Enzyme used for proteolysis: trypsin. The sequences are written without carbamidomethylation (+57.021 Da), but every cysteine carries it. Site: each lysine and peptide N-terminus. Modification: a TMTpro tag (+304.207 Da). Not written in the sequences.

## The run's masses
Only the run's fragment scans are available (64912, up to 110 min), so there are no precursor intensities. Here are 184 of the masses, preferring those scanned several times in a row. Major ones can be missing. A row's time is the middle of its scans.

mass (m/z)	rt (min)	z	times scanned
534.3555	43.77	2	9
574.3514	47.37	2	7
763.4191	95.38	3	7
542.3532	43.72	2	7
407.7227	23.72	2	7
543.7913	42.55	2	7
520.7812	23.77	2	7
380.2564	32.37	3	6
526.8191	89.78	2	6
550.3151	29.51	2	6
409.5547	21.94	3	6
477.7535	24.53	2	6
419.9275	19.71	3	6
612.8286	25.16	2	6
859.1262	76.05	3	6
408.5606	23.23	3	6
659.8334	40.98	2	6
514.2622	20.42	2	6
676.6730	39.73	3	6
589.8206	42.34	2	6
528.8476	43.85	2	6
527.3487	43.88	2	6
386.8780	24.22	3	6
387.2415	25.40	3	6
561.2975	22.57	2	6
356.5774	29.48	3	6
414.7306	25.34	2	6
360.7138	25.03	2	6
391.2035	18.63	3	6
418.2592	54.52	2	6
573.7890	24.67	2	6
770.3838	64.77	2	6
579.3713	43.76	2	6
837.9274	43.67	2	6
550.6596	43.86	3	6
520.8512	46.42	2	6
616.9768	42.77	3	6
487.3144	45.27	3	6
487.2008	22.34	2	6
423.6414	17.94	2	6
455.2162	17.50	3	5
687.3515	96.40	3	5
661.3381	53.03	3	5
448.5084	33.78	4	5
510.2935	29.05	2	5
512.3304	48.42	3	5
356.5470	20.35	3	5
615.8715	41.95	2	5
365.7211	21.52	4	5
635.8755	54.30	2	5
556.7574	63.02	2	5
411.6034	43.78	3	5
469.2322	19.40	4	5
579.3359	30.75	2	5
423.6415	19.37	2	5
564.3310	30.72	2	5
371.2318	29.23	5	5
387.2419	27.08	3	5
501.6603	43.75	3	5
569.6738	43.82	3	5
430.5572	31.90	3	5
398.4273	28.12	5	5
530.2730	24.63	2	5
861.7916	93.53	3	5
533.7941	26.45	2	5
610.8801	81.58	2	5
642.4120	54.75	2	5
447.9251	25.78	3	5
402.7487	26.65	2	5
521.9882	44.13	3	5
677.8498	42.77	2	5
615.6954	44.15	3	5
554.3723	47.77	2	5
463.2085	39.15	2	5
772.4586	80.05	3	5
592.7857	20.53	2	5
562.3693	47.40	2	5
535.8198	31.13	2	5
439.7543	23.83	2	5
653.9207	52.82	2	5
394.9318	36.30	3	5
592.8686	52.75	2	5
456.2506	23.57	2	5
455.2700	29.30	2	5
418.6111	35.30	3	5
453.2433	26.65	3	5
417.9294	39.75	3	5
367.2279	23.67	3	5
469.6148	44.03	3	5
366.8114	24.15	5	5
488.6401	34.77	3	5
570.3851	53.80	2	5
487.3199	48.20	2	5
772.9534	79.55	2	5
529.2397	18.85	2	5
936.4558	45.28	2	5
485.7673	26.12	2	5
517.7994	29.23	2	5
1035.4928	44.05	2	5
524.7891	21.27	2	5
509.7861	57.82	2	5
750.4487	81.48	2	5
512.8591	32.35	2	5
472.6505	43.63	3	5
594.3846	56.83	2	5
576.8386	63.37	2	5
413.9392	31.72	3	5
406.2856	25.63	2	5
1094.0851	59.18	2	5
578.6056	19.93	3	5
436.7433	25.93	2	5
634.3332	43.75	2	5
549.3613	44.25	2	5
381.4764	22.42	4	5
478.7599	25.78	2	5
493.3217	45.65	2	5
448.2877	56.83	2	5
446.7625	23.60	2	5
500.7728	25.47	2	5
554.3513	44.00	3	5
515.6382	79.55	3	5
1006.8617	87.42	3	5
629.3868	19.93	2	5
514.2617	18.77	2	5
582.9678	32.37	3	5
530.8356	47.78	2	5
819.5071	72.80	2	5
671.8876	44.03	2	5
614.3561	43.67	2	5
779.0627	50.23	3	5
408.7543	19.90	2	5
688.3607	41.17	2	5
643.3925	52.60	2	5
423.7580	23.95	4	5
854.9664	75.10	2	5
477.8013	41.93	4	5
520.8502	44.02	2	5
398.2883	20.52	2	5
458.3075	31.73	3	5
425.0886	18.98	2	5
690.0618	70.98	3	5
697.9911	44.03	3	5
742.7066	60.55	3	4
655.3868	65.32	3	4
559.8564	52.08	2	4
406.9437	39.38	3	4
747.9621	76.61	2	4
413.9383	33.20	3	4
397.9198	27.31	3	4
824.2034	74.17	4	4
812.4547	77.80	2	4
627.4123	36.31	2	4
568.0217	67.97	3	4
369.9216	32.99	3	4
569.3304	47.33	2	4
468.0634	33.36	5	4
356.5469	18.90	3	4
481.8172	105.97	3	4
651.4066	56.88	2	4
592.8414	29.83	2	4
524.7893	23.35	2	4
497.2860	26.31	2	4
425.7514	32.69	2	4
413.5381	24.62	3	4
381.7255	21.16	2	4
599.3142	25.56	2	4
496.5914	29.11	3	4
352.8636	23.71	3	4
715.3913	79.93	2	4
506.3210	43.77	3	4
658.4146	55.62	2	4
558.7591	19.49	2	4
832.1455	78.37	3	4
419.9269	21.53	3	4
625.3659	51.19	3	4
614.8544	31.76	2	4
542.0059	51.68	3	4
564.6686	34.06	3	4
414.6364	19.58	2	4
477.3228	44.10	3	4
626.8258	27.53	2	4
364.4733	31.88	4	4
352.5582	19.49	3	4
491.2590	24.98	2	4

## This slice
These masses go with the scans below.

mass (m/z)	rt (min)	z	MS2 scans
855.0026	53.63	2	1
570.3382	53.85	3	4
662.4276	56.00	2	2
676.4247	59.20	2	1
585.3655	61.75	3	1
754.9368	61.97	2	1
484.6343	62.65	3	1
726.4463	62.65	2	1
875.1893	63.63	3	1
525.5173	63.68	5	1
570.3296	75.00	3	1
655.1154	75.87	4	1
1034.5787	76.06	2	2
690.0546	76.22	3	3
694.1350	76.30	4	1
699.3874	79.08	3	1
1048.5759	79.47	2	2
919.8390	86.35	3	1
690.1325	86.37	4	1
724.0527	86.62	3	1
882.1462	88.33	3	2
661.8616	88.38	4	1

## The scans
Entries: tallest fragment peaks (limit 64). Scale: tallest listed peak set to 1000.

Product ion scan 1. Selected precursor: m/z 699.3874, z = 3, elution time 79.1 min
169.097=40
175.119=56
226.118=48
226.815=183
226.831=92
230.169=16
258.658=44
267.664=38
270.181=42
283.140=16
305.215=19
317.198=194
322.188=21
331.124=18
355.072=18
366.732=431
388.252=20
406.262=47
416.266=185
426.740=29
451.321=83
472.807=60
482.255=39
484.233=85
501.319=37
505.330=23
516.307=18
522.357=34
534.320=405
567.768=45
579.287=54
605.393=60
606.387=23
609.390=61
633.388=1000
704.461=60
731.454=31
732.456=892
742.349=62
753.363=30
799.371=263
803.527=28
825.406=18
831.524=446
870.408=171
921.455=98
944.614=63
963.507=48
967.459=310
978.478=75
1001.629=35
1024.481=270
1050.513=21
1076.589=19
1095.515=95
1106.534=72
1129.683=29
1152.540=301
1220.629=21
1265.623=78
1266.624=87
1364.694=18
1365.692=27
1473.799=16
Plausible peptides:
1) TQVVVLGAGPAGYS[+27.9949]AAFR (85%)
Labelled peaks: 175.119 y1, 322.188 y2, 579.287 y5, 742.349 y6, 799.371 y7, 870.408 y8, 967.459 y9, 484.233 y9++, 1024.481 y10, 1095.515 y11, 1152.540 y12, 1265.623 y13, 1364.694 y14, 406.262 b1, 534.320 b2, 633.388 b3, 732.456 b4, 831.524 b5, 944.614 b6, 1001.629 b7, 1129.683 b9, 567.768 y12-H2O++, 516.307 b2-H2O, 605.393 a3, 704.461 a4, 803.527 a5, 169.097 PA internal, 226.118 AGP internal, 270.181 VLG internal, 283.140 GAGP internal, 305.215 intact tag, 1266.624 y13 iso1, 1365.692 y14 iso1

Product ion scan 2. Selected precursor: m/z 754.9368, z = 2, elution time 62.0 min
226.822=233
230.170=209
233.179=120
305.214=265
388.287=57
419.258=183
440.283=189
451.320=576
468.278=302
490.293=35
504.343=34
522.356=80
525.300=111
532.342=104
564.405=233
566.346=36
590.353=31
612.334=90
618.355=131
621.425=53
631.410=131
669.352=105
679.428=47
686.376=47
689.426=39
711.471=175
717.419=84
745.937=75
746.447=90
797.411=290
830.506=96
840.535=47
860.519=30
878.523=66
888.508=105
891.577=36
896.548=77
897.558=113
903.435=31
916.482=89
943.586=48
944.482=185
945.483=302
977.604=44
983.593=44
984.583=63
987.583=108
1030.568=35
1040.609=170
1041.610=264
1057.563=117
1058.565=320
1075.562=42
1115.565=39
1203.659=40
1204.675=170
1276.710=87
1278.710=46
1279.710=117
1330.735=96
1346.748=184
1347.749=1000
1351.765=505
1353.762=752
Plausible peptides:
1) YGSGQFLK at M+1 (90%)
Labelled peaks: 451.320 y1, 564.405 y2, 711.471 y3, 896.548 y5, 983.593 y6, 1040.609 y7, 468.278 b1, 525.300 b2, 612.334 b3, 669.352 b4, 797.411 b5, 944.482 b6, 1057.563 b7, 440.283 a1, 916.482 a6, 745.937 prec-NH3++, 305.214 intact tag, 897.558 y5 iso1, 945.483 b6 iso1, 1041.610 y7 iso1, 1058.565 b7 iso1

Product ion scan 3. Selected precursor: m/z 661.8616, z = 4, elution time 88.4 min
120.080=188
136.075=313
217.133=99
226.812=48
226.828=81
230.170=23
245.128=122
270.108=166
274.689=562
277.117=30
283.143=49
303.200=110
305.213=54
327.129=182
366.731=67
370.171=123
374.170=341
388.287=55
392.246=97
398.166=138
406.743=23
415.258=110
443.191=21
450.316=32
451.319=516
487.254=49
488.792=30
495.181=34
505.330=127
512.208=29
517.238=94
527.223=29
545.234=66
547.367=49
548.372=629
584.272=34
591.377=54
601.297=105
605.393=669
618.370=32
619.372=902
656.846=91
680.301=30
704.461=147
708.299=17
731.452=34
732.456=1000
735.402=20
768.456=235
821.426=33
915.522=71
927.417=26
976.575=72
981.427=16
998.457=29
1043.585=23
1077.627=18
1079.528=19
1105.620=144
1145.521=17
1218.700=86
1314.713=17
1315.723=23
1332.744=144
Plausible peptides:
1) SLNLPFELNPGDGAFYGPK (99%)
Labelled peaks: 451.319 y1, 548.372 y2, 274.689 y2++, 605.393 y3, 303.200 y3++, 768.456 y4, 915.522 y5, 1043.585 y7, 656.846 y10++, 392.246 b1, 505.330 b2, 619.372 b3, 732.456 b4, 976.575 b6, 1105.620 b7, 1218.700 b8, 1332.744 b9, 1315.723 b9-NH3, 591.377 a3, 704.461 a4, 1077.627 a7, 217.133 PF-CO internal, 245.128 PF internal, 270.108 PGD internal, 277.117 FE internal, 327.129 PGDG internal, 374.170 PFE internal, 398.166 PGDGA internal, 487.254 LPFE internal, 545.234 PGDGAF internal, 601.297 PFELN internal, 120.080 immonium F, 136.075 immonium Y, 305.213 intact tag

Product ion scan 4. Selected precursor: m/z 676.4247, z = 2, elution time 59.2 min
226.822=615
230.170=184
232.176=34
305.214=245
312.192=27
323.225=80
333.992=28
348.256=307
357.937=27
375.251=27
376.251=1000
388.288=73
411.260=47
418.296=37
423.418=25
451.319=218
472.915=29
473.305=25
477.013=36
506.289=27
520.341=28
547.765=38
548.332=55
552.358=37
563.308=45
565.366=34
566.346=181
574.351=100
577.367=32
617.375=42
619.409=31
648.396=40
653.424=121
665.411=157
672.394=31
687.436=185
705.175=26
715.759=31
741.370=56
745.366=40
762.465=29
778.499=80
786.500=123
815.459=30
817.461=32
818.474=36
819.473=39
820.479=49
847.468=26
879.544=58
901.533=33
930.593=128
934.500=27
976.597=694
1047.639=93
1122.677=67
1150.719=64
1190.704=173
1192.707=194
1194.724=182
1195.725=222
Plausible peptides:
1) APTLVS[+27.9949]K (90%)
Labelled peaks: 451.319 y1, 566.346 y2, 665.411 y3, 778.499 y4, 879.544 y5, 976.597 y6, 376.251 b1, 473.305 b2, 574.351 b3, 687.436 b4, 786.500 b5, 901.533 b6, 548.332 y2-H2O, 348.256 a1, 312.192 PTL internal, 411.260 PTLV internal, 305.214 intact tag

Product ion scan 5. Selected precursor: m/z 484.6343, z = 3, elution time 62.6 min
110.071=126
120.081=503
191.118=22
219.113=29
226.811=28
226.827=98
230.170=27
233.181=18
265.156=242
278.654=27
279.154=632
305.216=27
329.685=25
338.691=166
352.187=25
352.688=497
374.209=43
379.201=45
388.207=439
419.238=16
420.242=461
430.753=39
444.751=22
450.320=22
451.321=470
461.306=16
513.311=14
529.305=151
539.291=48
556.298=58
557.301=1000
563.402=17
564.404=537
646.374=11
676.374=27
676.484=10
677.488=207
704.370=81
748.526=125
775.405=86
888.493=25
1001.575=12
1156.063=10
Plausible peptides:
1) DHFAILK (99%)
Labelled peaks: 451.321 y1, 564.404 y2, 677.488 y3, 748.526 y4, 420.242 b1, 557.301 b2, 279.154 b2++, 704.370 b3, 352.688 b3++, 775.405 b4, 388.207 b4++, 888.493 b5, 444.751 b5++, 1001.575 b6, 539.291 b2-H2O, 379.201 b4-H2O++, 529.305 a2, 676.374 a3, 191.118 FA-CO internal, 219.113 FA internal, 110.071 immonium H, 120.081 immonium F, 305.216 intact tag

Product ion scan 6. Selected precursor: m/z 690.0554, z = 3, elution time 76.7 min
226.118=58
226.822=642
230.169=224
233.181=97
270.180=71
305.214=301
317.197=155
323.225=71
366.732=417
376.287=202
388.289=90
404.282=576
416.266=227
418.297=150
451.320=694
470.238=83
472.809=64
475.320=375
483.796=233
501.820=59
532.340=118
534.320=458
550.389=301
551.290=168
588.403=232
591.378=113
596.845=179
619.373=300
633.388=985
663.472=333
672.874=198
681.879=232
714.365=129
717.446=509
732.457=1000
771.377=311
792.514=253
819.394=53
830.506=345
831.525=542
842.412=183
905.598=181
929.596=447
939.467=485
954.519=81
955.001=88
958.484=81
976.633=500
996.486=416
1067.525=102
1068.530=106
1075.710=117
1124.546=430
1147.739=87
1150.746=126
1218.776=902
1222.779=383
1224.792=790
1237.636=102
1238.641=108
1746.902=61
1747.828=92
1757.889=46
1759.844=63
Relative to scan 1, this peptide measures about 28.00 Da lighter. Recurring here: that scan's b2, b3, b4 and b5. Shifted by that mass, divided by the ion's charge: scan 1's y5 to 551.290, y7 to 771.377, y8 to 842.412, y9 to 939.467, y9++ to 470.238.
Plausible peptides:
1) TQVVVLGAGPAGYSAAFR (99%)
Labelled peaks: 551.290 y5, 771.377 y7, 842.412 y8, 939.467 y9, 470.238 y9++, 996.486 y10, 1067.525 y11, 1124.546 y12, 1237.636 y13, 534.320 b2, 633.388 b3, 732.457 b4, 831.525 b5, 226.118 AGP internal, 270.180 VLG internal, 305.214 intact tag, 1068.530 y11 iso1, 1238.641 y13 iso1

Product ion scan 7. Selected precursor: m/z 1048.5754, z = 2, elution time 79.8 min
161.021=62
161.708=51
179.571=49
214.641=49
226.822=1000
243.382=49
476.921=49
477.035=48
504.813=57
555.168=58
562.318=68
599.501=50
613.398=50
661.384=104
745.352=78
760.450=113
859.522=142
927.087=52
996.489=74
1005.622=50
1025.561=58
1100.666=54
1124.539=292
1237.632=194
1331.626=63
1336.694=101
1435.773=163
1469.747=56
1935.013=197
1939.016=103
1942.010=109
Plausible peptides:
1) T[+27.9949]QVVVLGAGPAGYSAAFR (40%)
Labelled peaks: 996.489 y10, 1124.539 y12, 1237.632 y13, 1336.694 y14, 1435.773 y15, 562.318 b2, 661.384 b3, 760.450 b4, 859.522 b5, 1100.666 b8

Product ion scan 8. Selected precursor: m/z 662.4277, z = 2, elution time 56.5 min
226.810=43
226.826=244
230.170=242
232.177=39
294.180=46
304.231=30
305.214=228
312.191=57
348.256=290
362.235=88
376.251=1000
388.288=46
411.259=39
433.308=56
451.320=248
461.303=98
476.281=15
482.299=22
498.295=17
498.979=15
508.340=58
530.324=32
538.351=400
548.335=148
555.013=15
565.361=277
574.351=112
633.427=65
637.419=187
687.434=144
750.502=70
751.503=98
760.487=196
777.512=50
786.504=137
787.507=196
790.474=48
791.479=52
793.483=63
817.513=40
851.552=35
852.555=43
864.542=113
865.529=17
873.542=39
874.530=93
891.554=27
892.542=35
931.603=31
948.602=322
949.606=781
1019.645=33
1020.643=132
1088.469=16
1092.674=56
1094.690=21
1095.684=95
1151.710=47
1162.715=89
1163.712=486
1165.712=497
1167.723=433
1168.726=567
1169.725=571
Compared with scan 4, the neutral mass is about 27.99 Da lighter. Shared peaks include scan 4's b1, b3, b4, b5 and y1. Shifted by that mass: that scan's b6 to 873.542, y2 to 538.351, y3 to 637.419, y4 to 750.502, y5 to 851.552.
Plausible peptides:
1) APTLVSK (99%)
Labelled peaks: 451.320 y1, 538.351 y2, 637.419 y3, 750.502 y4, 851.552 y5, 948.602 y6, 376.251 b1, 574.351 b3, 687.434 b4, 786.504 b5, 873.542 b6, 433.308 y1-H2O, 348.256 a1, 294.180 PTL-H2O internal, 312.191 PTL internal, 411.259 PTLV internal, 498.295 PTLVS internal, 305.214 intact tag

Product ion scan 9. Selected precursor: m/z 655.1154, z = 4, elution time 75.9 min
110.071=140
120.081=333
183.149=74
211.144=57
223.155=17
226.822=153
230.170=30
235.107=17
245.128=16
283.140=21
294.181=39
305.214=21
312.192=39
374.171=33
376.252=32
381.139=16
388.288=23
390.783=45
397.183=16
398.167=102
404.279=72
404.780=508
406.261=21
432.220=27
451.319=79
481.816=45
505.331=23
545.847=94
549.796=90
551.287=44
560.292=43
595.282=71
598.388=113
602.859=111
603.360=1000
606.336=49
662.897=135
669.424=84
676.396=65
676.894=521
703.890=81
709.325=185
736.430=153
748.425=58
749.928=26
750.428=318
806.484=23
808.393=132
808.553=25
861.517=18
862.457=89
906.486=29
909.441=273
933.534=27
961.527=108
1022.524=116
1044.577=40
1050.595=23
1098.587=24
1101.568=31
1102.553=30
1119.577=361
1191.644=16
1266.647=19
Plausible peptides:
1) TVNENVHLPFELNHAFK (99%)
Labelled peaks: 451.319 y1, 598.388 y2, 669.424 y3, 806.484 y4, 703.890 y9++, 406.261 b1, 505.331 b2, 862.457 b5, 961.527 b6, 1098.587 b7, 549.796 b7++, 606.336 b8++, 906.486 b13++, 933.534 a6, 374.171 PFE internal, 110.071 immonium H, 120.081 immonium F, 305.214 intact tag

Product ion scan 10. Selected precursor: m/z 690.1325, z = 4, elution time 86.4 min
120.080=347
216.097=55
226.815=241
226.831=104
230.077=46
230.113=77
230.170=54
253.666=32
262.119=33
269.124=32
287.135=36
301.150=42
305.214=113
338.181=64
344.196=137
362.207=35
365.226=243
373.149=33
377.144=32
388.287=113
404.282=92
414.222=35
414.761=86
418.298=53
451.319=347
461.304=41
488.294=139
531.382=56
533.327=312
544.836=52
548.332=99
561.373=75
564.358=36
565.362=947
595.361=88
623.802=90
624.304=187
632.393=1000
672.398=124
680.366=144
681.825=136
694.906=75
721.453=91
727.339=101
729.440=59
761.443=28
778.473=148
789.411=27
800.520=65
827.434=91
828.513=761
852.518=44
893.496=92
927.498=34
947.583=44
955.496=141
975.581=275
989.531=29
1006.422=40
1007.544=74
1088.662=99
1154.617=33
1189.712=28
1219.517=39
Plausible peptides:
1) VEVPVFLTQASQFNDGGVNK (99%)
Labelled peaks: 451.319 y1, 565.362 y2, 721.453 y4, 778.473 y5, 893.496 y6, 1007.544 y7, 1154.617 y8, 404.282 b1, 533.327 b2, 632.393 b3, 729.440 b4, 828.513 b5, 975.581 b6, 1088.662 b7, 1189.712 b8, 548.332 y2-NH3, 761.443 y5-NH3, 989.531 y7-H2O, 800.520 a5, 947.583 a6, 216.097 SQ internal, 230.077 ND internal, 230.113 TQ internal, 262.119 FN internal, 269.124 QAS-H2O internal, 287.135 QAS internal, 301.150 TQA internal, 344.196 PVF internal, 362.207 FLT internal, 377.144 FND internal, 120.080 immonium F, 305.214 intact tag

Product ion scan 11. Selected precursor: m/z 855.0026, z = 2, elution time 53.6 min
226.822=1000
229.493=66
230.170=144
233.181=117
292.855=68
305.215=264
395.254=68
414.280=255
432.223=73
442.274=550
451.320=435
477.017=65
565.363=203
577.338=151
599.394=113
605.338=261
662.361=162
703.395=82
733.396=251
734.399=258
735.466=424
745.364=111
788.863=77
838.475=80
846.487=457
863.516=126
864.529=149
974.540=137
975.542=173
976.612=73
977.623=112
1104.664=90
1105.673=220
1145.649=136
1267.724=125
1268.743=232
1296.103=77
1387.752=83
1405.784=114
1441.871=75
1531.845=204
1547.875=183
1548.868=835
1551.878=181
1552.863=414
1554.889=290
Plausible peptides:
1) HYGALQGLNK (99%)
Labelled peaks: 451.320 y1, 565.363 y2, 735.466 y4, 976.612 y6, 1104.664 y8, 1267.724 y9, 442.274 b1, 605.338 b2, 662.361 b3, 733.396 b4, 846.487 b5, 974.540 b6, 414.280 a1, 577.338 a2, 305.215 intact tag

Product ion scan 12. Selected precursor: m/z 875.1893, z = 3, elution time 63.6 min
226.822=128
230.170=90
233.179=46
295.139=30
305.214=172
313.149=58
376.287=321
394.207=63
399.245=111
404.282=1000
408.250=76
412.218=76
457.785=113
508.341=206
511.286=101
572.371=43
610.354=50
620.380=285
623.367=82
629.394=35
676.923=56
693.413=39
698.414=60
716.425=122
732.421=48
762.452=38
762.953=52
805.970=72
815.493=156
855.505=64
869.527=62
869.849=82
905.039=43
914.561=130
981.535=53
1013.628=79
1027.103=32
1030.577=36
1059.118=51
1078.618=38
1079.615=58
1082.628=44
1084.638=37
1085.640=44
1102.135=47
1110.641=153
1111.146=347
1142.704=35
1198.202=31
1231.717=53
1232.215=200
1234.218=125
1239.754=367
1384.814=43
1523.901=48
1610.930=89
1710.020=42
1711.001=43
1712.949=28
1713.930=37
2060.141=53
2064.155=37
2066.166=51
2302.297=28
Plausible peptides:
1) VPAGSVVVSGNLPSKDGK (99%)
Labelled peaks: 508.341 y2, 623.367 y3, 1142.704 y5, 1239.754 y6, 620.380 y6++, 676.923 y7++, 1523.901 y9, 762.452 y9++, 1610.930 y10, 805.970 y10++, 855.505 y11++, 905.039 y12++, 1110.641 y17++, 404.282 b1, 572.371 b3, 629.394 b4, 716.425 b5, 815.493 b6, 914.561 b7, 1013.628 b8, 1384.814 b12, 1102.135 y17-NH3++, 698.414 b5-H2O, 1078.618 b17-NH3++, 376.287 a1, 313.149 PAGS internal, 412.218 NLPS internal, 511.286 PAGSVV internal, 732.421 PSKD internal, 305.214 intact tag, 762.953 y9++ iso1, 1111.146 y17++ iso1

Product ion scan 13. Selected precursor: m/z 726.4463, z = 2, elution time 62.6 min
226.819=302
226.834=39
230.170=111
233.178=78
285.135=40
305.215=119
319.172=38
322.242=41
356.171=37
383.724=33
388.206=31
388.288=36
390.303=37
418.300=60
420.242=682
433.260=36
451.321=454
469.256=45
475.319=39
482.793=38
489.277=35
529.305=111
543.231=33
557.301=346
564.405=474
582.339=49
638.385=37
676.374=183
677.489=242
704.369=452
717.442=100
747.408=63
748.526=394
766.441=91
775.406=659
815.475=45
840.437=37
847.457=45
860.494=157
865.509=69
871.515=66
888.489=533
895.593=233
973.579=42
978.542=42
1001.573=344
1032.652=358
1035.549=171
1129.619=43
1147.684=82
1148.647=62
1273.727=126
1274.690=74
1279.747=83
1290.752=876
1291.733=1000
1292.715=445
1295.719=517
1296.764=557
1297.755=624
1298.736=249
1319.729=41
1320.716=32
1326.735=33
The same neutral mass as scan 5, in a different charge state and at about the same time. The peaks in common include scan 5's b4, b4++, b5, b6, y1, y2, y3 and y4.
Plausible peptides:
1) DHFAILK (99%)
Labelled peaks: 451.321 y1, 564.405 y2, 677.489 y3, 748.526 y4, 895.593 y5, 1032.652 y6, 420.242 b1, 557.301 b2, 704.369 b3, 775.406 b4, 388.206 b4++, 888.489 b5, 1001.573 b6, 529.305 a2, 676.374 a3, 747.408 a4, 860.494 a5, 973.579 a6, 717.442 prec-H2O++, 285.135 HF internal, 356.171 HFA internal, 469.256 HFAI internal, 305.215 intact tag
Likely also present: LGYQVVAVSGR, 2+, precursor 726.93. Ions: 319.172 y3, 475.319 b2, 489.277 y5, 638.385 b3, 766.441 b4, 815.475 y8, 865.509 b5, 978.542 y9

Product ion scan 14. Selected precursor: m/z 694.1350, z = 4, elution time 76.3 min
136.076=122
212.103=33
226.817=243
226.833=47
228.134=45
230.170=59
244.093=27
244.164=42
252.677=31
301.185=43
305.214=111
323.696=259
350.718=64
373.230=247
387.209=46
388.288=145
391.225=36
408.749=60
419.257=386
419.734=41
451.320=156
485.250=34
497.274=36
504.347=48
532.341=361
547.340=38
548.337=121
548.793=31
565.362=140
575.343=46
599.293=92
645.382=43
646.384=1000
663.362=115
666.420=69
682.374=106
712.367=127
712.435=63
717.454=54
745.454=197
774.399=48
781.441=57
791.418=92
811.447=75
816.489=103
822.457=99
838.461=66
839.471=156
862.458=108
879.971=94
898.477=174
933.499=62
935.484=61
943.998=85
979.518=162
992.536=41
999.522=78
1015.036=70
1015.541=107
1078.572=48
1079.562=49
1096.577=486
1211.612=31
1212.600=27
Plausible peptides:
1) NINVAAQDKDPTSVLNFYR (99%)
Labelled peaks: 485.250 y3, 599.293 y4, 811.447 y6, 898.477 y7, 999.522 y8, 1096.577 y9, 548.793 y9++, 1211.612 y10, 822.457 y11++, 879.971 y12++, 943.998 y13++, 979.518 y14++, 1015.036 y15++, 419.257 b1, 532.341 b2, 646.384 b3, 745.454 b4, 816.489 b5, 839.471 b10++, 1078.572 y9-H2O, 935.484 y13-NH3++, 504.347 a2, 717.454 a4, 228.134 IN internal, 244.093 QD internal, 548.337 DK internal, 663.362 DKD internal, 791.418 QDKD internal, 136.076 immonium Y, 305.214 intact tag, 1015.541 y15++ iso1

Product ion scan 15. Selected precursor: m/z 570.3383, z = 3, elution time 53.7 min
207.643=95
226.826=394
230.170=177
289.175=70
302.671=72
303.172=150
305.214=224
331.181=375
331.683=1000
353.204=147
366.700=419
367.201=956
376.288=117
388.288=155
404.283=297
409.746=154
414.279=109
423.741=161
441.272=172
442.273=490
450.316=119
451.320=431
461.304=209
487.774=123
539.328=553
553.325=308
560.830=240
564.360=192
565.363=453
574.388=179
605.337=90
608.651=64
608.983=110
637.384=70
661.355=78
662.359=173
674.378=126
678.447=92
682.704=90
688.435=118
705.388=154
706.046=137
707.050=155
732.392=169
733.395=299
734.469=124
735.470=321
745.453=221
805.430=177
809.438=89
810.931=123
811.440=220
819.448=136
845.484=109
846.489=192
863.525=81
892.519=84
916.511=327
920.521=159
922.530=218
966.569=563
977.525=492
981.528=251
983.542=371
The same neutral mass as scan 11, at another charge and at about the same time. Shared peaks include scan 11's b1, b2, b3, b4, y1, y2 and y4.
Plausible peptides:
1) HYGALQGLNK (99%)
Labelled peaks: 451.320 y1, 565.363 y2, 678.447 y3, 735.470 y4, 863.525 y5, 442.273 b1, 605.337 b2, 303.172 b2++, 662.359 b3, 331.683 b3++, 733.395 b4, 367.201 b4++, 423.741 b5++, 487.774 b6++, 414.279 a1, 305.214 intact tag

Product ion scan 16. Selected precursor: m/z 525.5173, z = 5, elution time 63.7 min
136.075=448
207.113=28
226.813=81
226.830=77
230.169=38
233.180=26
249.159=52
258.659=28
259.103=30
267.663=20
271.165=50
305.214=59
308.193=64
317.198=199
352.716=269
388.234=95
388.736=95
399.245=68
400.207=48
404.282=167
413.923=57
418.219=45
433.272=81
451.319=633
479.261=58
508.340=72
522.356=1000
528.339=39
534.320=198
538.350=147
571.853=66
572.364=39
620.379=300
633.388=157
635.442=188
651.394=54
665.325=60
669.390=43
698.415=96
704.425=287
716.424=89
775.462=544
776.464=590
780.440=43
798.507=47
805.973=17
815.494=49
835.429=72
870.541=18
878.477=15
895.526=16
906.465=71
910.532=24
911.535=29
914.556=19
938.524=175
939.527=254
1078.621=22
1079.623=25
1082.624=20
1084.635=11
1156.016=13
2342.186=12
The same neutral mass as scan 12, at another charge and at about the same time. The peaks in common include scan 12's b1, b5, b6, b7, y2, y6++ and y10++.
Plausible peptides:
1) VPAGSVVVSGNLPSKDGK (99%)
Labelled peaks: 451.319 y1, 508.340 y2, 528.339 y4++, 571.853 y5++, 620.379 y6++, 413.923 y6+++, 805.973 y10++, 404.282 b1, 716.424 b5, 815.494 b6, 914.556 b7, 698.415 b5-H2O, 1078.621 b17-NH3++, 259.103 SGN internal, 305.214 intact tag
Likely also present: QTVAAYIAK, 3+, precursor 524.99. Ions: 522.356 y2, 534.320 b2, 633.388 b3, 635.442 y3, 704.425 b4, 775.462 b5, 798.507 y4, 938.524 b6

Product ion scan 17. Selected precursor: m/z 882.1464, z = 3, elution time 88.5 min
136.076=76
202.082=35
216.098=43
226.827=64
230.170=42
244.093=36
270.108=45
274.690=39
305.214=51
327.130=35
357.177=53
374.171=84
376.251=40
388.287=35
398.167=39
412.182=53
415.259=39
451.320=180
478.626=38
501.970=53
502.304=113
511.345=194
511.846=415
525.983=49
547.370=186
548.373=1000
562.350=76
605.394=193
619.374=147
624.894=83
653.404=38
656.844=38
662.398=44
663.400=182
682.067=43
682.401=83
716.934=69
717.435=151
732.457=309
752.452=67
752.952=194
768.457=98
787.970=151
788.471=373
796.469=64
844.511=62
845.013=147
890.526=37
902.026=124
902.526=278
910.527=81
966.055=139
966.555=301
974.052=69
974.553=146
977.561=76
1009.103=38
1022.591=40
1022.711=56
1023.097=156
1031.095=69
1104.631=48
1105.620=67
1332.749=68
Same neutral mass as scan 3, at another charge and at about the same time. Recurring here: that scan's b7, b9, y1, y2, y2++, y3, y4 and y10++.
Plausible peptides:
1) SLNLPFELNPGDGAFYGPK (90%)
Labelled peaks: 451.320 y1, 548.373 y2, 274.690 y2++, 605.394 y3, 768.457 y4, 656.844 y10++, 619.374 b3, 732.457 b4, 1105.620 b7, 1332.749 b9, 244.093 DGA internal, 270.108 PGD internal, 327.130 PGDG internal, 357.177 ELN internal, 374.171 PFE internal, 398.167 PGDGA internal, 136.076 immonium Y, 305.214 intact tag

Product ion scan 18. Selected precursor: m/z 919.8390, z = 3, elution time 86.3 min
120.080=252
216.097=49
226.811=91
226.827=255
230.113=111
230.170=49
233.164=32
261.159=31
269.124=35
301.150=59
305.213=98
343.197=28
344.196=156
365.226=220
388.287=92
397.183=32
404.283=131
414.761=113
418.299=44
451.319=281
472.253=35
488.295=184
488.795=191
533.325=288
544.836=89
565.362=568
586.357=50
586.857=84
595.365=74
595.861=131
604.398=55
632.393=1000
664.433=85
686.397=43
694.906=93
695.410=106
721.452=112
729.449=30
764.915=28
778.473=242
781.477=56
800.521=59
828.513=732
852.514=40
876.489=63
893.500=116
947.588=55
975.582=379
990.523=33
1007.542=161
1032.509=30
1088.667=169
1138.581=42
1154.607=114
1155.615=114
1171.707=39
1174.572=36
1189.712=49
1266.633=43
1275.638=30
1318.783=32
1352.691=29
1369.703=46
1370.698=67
The same neutral mass as scan 10, at another charge and at about the same time. Shared peaks include that scan's b8, y1, y2, y4, y5, y6, y7 and y8.
Plausible peptides:
1) VEVPVFLTQASQFNDGGVNK (99%)
Labelled peaks: 451.319 y1, 565.362 y2, 664.433 y3, 721.452 y4, 778.473 y5, 893.500 y6, 1007.542 y7, 1154.607 y8, 1369.703 y10, 404.283 b1, 533.325 b2, 632.393 b3, 729.449 b4, 828.513 b5, 975.582 b6, 1088.667 b7, 1189.712 b8, 990.523 y7-NH3, 1171.707 b8-H2O, 604.398 a3, 800.521 a5, 947.588 a6, 216.097 SQ internal, 230.113 TQ internal, 233.164 FL-CO internal, 261.159 FL internal, 301.150 TQA internal, 343.197 LTQ internal, 344.196 PVF internal, 120.080 immonium F, 305.213 intact tag, 1155.615 y8 iso1, 1370.698 y10 iso1

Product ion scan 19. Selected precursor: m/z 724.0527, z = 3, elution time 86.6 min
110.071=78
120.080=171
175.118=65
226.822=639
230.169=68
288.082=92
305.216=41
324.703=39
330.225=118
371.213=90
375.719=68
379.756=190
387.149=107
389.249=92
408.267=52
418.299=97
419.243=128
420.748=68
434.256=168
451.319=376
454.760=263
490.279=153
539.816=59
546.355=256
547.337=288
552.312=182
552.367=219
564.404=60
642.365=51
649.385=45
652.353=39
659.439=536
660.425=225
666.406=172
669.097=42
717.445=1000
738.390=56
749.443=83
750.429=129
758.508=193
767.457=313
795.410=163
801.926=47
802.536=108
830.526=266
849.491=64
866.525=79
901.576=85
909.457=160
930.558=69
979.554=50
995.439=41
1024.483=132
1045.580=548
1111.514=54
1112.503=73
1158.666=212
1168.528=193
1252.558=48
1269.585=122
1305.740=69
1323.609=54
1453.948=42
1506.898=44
Plausible peptides:
1) ELLGLATGSDNGWYTLR (99%)
Labelled peaks: 175.118 y1, 389.249 y3, 552.312 y4, 738.390 y5, 795.410 y6, 909.457 y7, 1024.483 y8, 1111.514 y9, 1168.528 y10, 1269.585 y11, 434.256 b1, 547.337 b2, 660.425 b3, 717.445 b4, 830.526 b5, 901.576 b6, 1252.558 y11-NH3, 1323.609 y12-NH3, 802.536 a5, 305.216 intact tag
Likely also present: IQLVGDDLFVTNTK, 3+, precursor 724.42. Ions: 451.319 y1, 546.355 b2, 552.367 y2, 659.439 b3, 666.406 y3, 758.508 b4, 767.457 y4, 866.525 y5, 930.558 b6, 1045.580 b7, 1158.666 b8, 1305.740 b9

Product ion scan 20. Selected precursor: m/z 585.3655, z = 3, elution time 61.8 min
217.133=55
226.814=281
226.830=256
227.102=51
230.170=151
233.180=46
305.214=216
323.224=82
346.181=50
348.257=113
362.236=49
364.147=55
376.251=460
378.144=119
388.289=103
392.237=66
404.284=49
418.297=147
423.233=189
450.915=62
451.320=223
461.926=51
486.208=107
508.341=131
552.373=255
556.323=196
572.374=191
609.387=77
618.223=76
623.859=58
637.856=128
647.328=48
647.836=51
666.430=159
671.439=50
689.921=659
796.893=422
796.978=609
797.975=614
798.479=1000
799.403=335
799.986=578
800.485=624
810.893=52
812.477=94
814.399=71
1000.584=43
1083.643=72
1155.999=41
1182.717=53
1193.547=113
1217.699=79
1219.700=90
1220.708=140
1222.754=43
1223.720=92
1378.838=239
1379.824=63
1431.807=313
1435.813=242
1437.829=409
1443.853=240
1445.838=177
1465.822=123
Plausible peptides:
1) APVVKVETFR (95%)
Labelled peaks: 423.233 y3, 1083.643 y6, 1182.717 y7, 1378.838 y9, 689.921 y9++, 376.251 b1, 572.374 b3, 671.439 b4, 552.373 b5++, 666.430 b7++, 348.257 a1, 305.214 intact tag

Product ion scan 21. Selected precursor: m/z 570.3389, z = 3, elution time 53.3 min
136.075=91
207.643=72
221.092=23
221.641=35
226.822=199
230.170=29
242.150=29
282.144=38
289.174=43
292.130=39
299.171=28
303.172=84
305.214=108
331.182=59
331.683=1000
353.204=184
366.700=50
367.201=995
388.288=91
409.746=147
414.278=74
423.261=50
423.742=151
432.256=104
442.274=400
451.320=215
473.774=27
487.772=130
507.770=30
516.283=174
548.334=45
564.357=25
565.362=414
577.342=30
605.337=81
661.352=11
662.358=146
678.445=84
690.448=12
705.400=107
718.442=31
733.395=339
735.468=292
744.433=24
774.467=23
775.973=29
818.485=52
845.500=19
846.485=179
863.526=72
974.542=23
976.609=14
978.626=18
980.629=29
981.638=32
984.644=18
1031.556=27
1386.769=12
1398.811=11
The same precursor as scan 15 and at about the same time. Recurring here: scan 15's b4++, b5++, b6++, y1, y2, y3, y4 and y5.
Plausible peptides:
1) HYGALQGLNK (99%)
Labelled peaks: 451.320 y1, 565.362 y2, 678.445 y3, 735.468 y4, 863.526 y5, 976.609 y6, 442.274 b1, 221.641 b1++, 605.337 b2, 303.172 b2++, 662.358 b3, 331.683 b3++, 733.395 b4, 367.201 b4++, 846.485 b5, 423.742 b5++, 974.542 b6, 487.772 b6++, 1031.556 b7, 516.283 b7++, 548.334 y2-NH3, 718.442 y4-NH3, 507.770 b7-NH3++, 414.278 a1, 577.342 a2, 705.400 a4, 818.485 a5, 221.092 YG internal, 242.150 LQ internal, 292.130 YGA internal, 299.171 LQG internal, 136.075 immonium Y, 305.214 intact tag

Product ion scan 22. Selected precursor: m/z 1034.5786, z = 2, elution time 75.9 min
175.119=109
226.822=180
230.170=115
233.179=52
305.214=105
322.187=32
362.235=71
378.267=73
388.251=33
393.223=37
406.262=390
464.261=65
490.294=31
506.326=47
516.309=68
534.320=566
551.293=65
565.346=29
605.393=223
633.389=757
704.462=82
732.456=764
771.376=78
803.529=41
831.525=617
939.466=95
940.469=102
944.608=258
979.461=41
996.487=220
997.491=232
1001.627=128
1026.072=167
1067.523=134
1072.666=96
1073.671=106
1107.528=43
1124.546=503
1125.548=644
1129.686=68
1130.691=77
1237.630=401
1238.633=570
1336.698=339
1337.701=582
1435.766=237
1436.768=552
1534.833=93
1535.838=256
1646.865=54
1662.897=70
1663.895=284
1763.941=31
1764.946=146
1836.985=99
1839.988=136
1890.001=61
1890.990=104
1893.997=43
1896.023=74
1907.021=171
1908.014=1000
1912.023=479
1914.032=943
Same neutral mass as scan 6, in a different charge state. Shared peaks include scan 6's b5, y5, y7, y9, y10, y11, y12 and y13.
Plausible peptides:
1) TQVVVLGAGPAGYSAAFR (99%)
Labelled peaks: 175.119 y1, 322.187 y2, 393.223 y3, 464.261 y4, 551.293 y5, 771.376 y7, 939.466 y9, 996.487 y10, 1067.523 y11, 1124.546 y12, 1237.630 y13, 1336.698 y14, 1435.766 y15, 1534.833 y16, 1662.897 y17, 406.262 b1, 534.320 b2, 633.389 b3, 732.456 b4, 831.525 b5, 944.608 b6, 1001.627 b7, 1072.666 b8, 1129.686 b9, 979.461 y10-NH3, 1107.528 y12-NH3, 516.309 b2-H2O, 378.267 a1, 506.326 a2, 605.393 a3, 704.462 a4, 803.529 a5, 1026.072 prec-NH3++, 305.214 intact tag, 940.469 y9 iso1, 997.491 y10 iso1, 1073.671 b8 iso1, 1125.548 y12 iso1, 1130.691 b9 iso1, 1238.633 y13 iso1

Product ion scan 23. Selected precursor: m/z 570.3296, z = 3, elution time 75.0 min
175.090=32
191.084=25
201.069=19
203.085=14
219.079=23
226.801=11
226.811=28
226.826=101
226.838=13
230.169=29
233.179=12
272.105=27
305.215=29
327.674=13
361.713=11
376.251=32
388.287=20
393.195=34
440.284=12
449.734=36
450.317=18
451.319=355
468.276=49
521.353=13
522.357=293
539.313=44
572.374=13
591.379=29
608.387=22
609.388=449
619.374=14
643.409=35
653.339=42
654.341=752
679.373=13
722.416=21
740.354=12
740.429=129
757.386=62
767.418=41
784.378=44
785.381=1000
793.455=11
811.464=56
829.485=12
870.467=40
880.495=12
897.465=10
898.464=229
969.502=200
Plausible peptides:
1) APVAWIGHDLVAR (60%)
2) HNLRGSMSAK (20%)
Labelled peaks, taking the likeliest candidate: 767.418 y7, 880.495 y8, 376.251 b1, 572.374 b3, 643.409 b4, 829.485 b5, 811.464 b5-H2O, 305.215 intact tag

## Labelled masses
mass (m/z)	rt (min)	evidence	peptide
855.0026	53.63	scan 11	HYGALQGLNK
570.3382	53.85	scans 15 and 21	HYGALQGLNK
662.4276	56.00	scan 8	APTLVSK
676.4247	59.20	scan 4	APTLVS[+27.9949]K
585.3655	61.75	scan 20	APVVKVETFR
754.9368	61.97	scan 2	YGSGQFLK at M+1
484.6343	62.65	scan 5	DHFAILK
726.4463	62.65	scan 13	DHFAILK
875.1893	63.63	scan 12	VPAGSVVVSGNLPSKDGK
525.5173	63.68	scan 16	VPAGSVVVSGNLPSKDGK
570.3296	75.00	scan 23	APVAWIGHDLVAR (uncertain)
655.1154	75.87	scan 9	TVNENVHLPFELNHAFK
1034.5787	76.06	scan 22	TQVVVLGAGPAGYSAAFR
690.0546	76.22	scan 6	TQVVVLGAGPAGYSAAFR
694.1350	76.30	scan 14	NINVAAQDKDPTSVLNFYR
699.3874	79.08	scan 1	TQVVVLGAGPAGYS[+27.9949]AAFR
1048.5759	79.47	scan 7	T[+27.9949]QVVVLGAGPAGYSAAFR (only a guess)
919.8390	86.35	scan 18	VEVPVFLTQASQFNDGGVNK
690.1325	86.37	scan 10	VEVPVFLTQASQFNDGGVNK
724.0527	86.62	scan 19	ELLGLATGSDNGWYTLR
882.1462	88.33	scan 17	SLNLPFELNPGDGAFYGPK
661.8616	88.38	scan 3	SLNLPFELNPGDGAFYGPK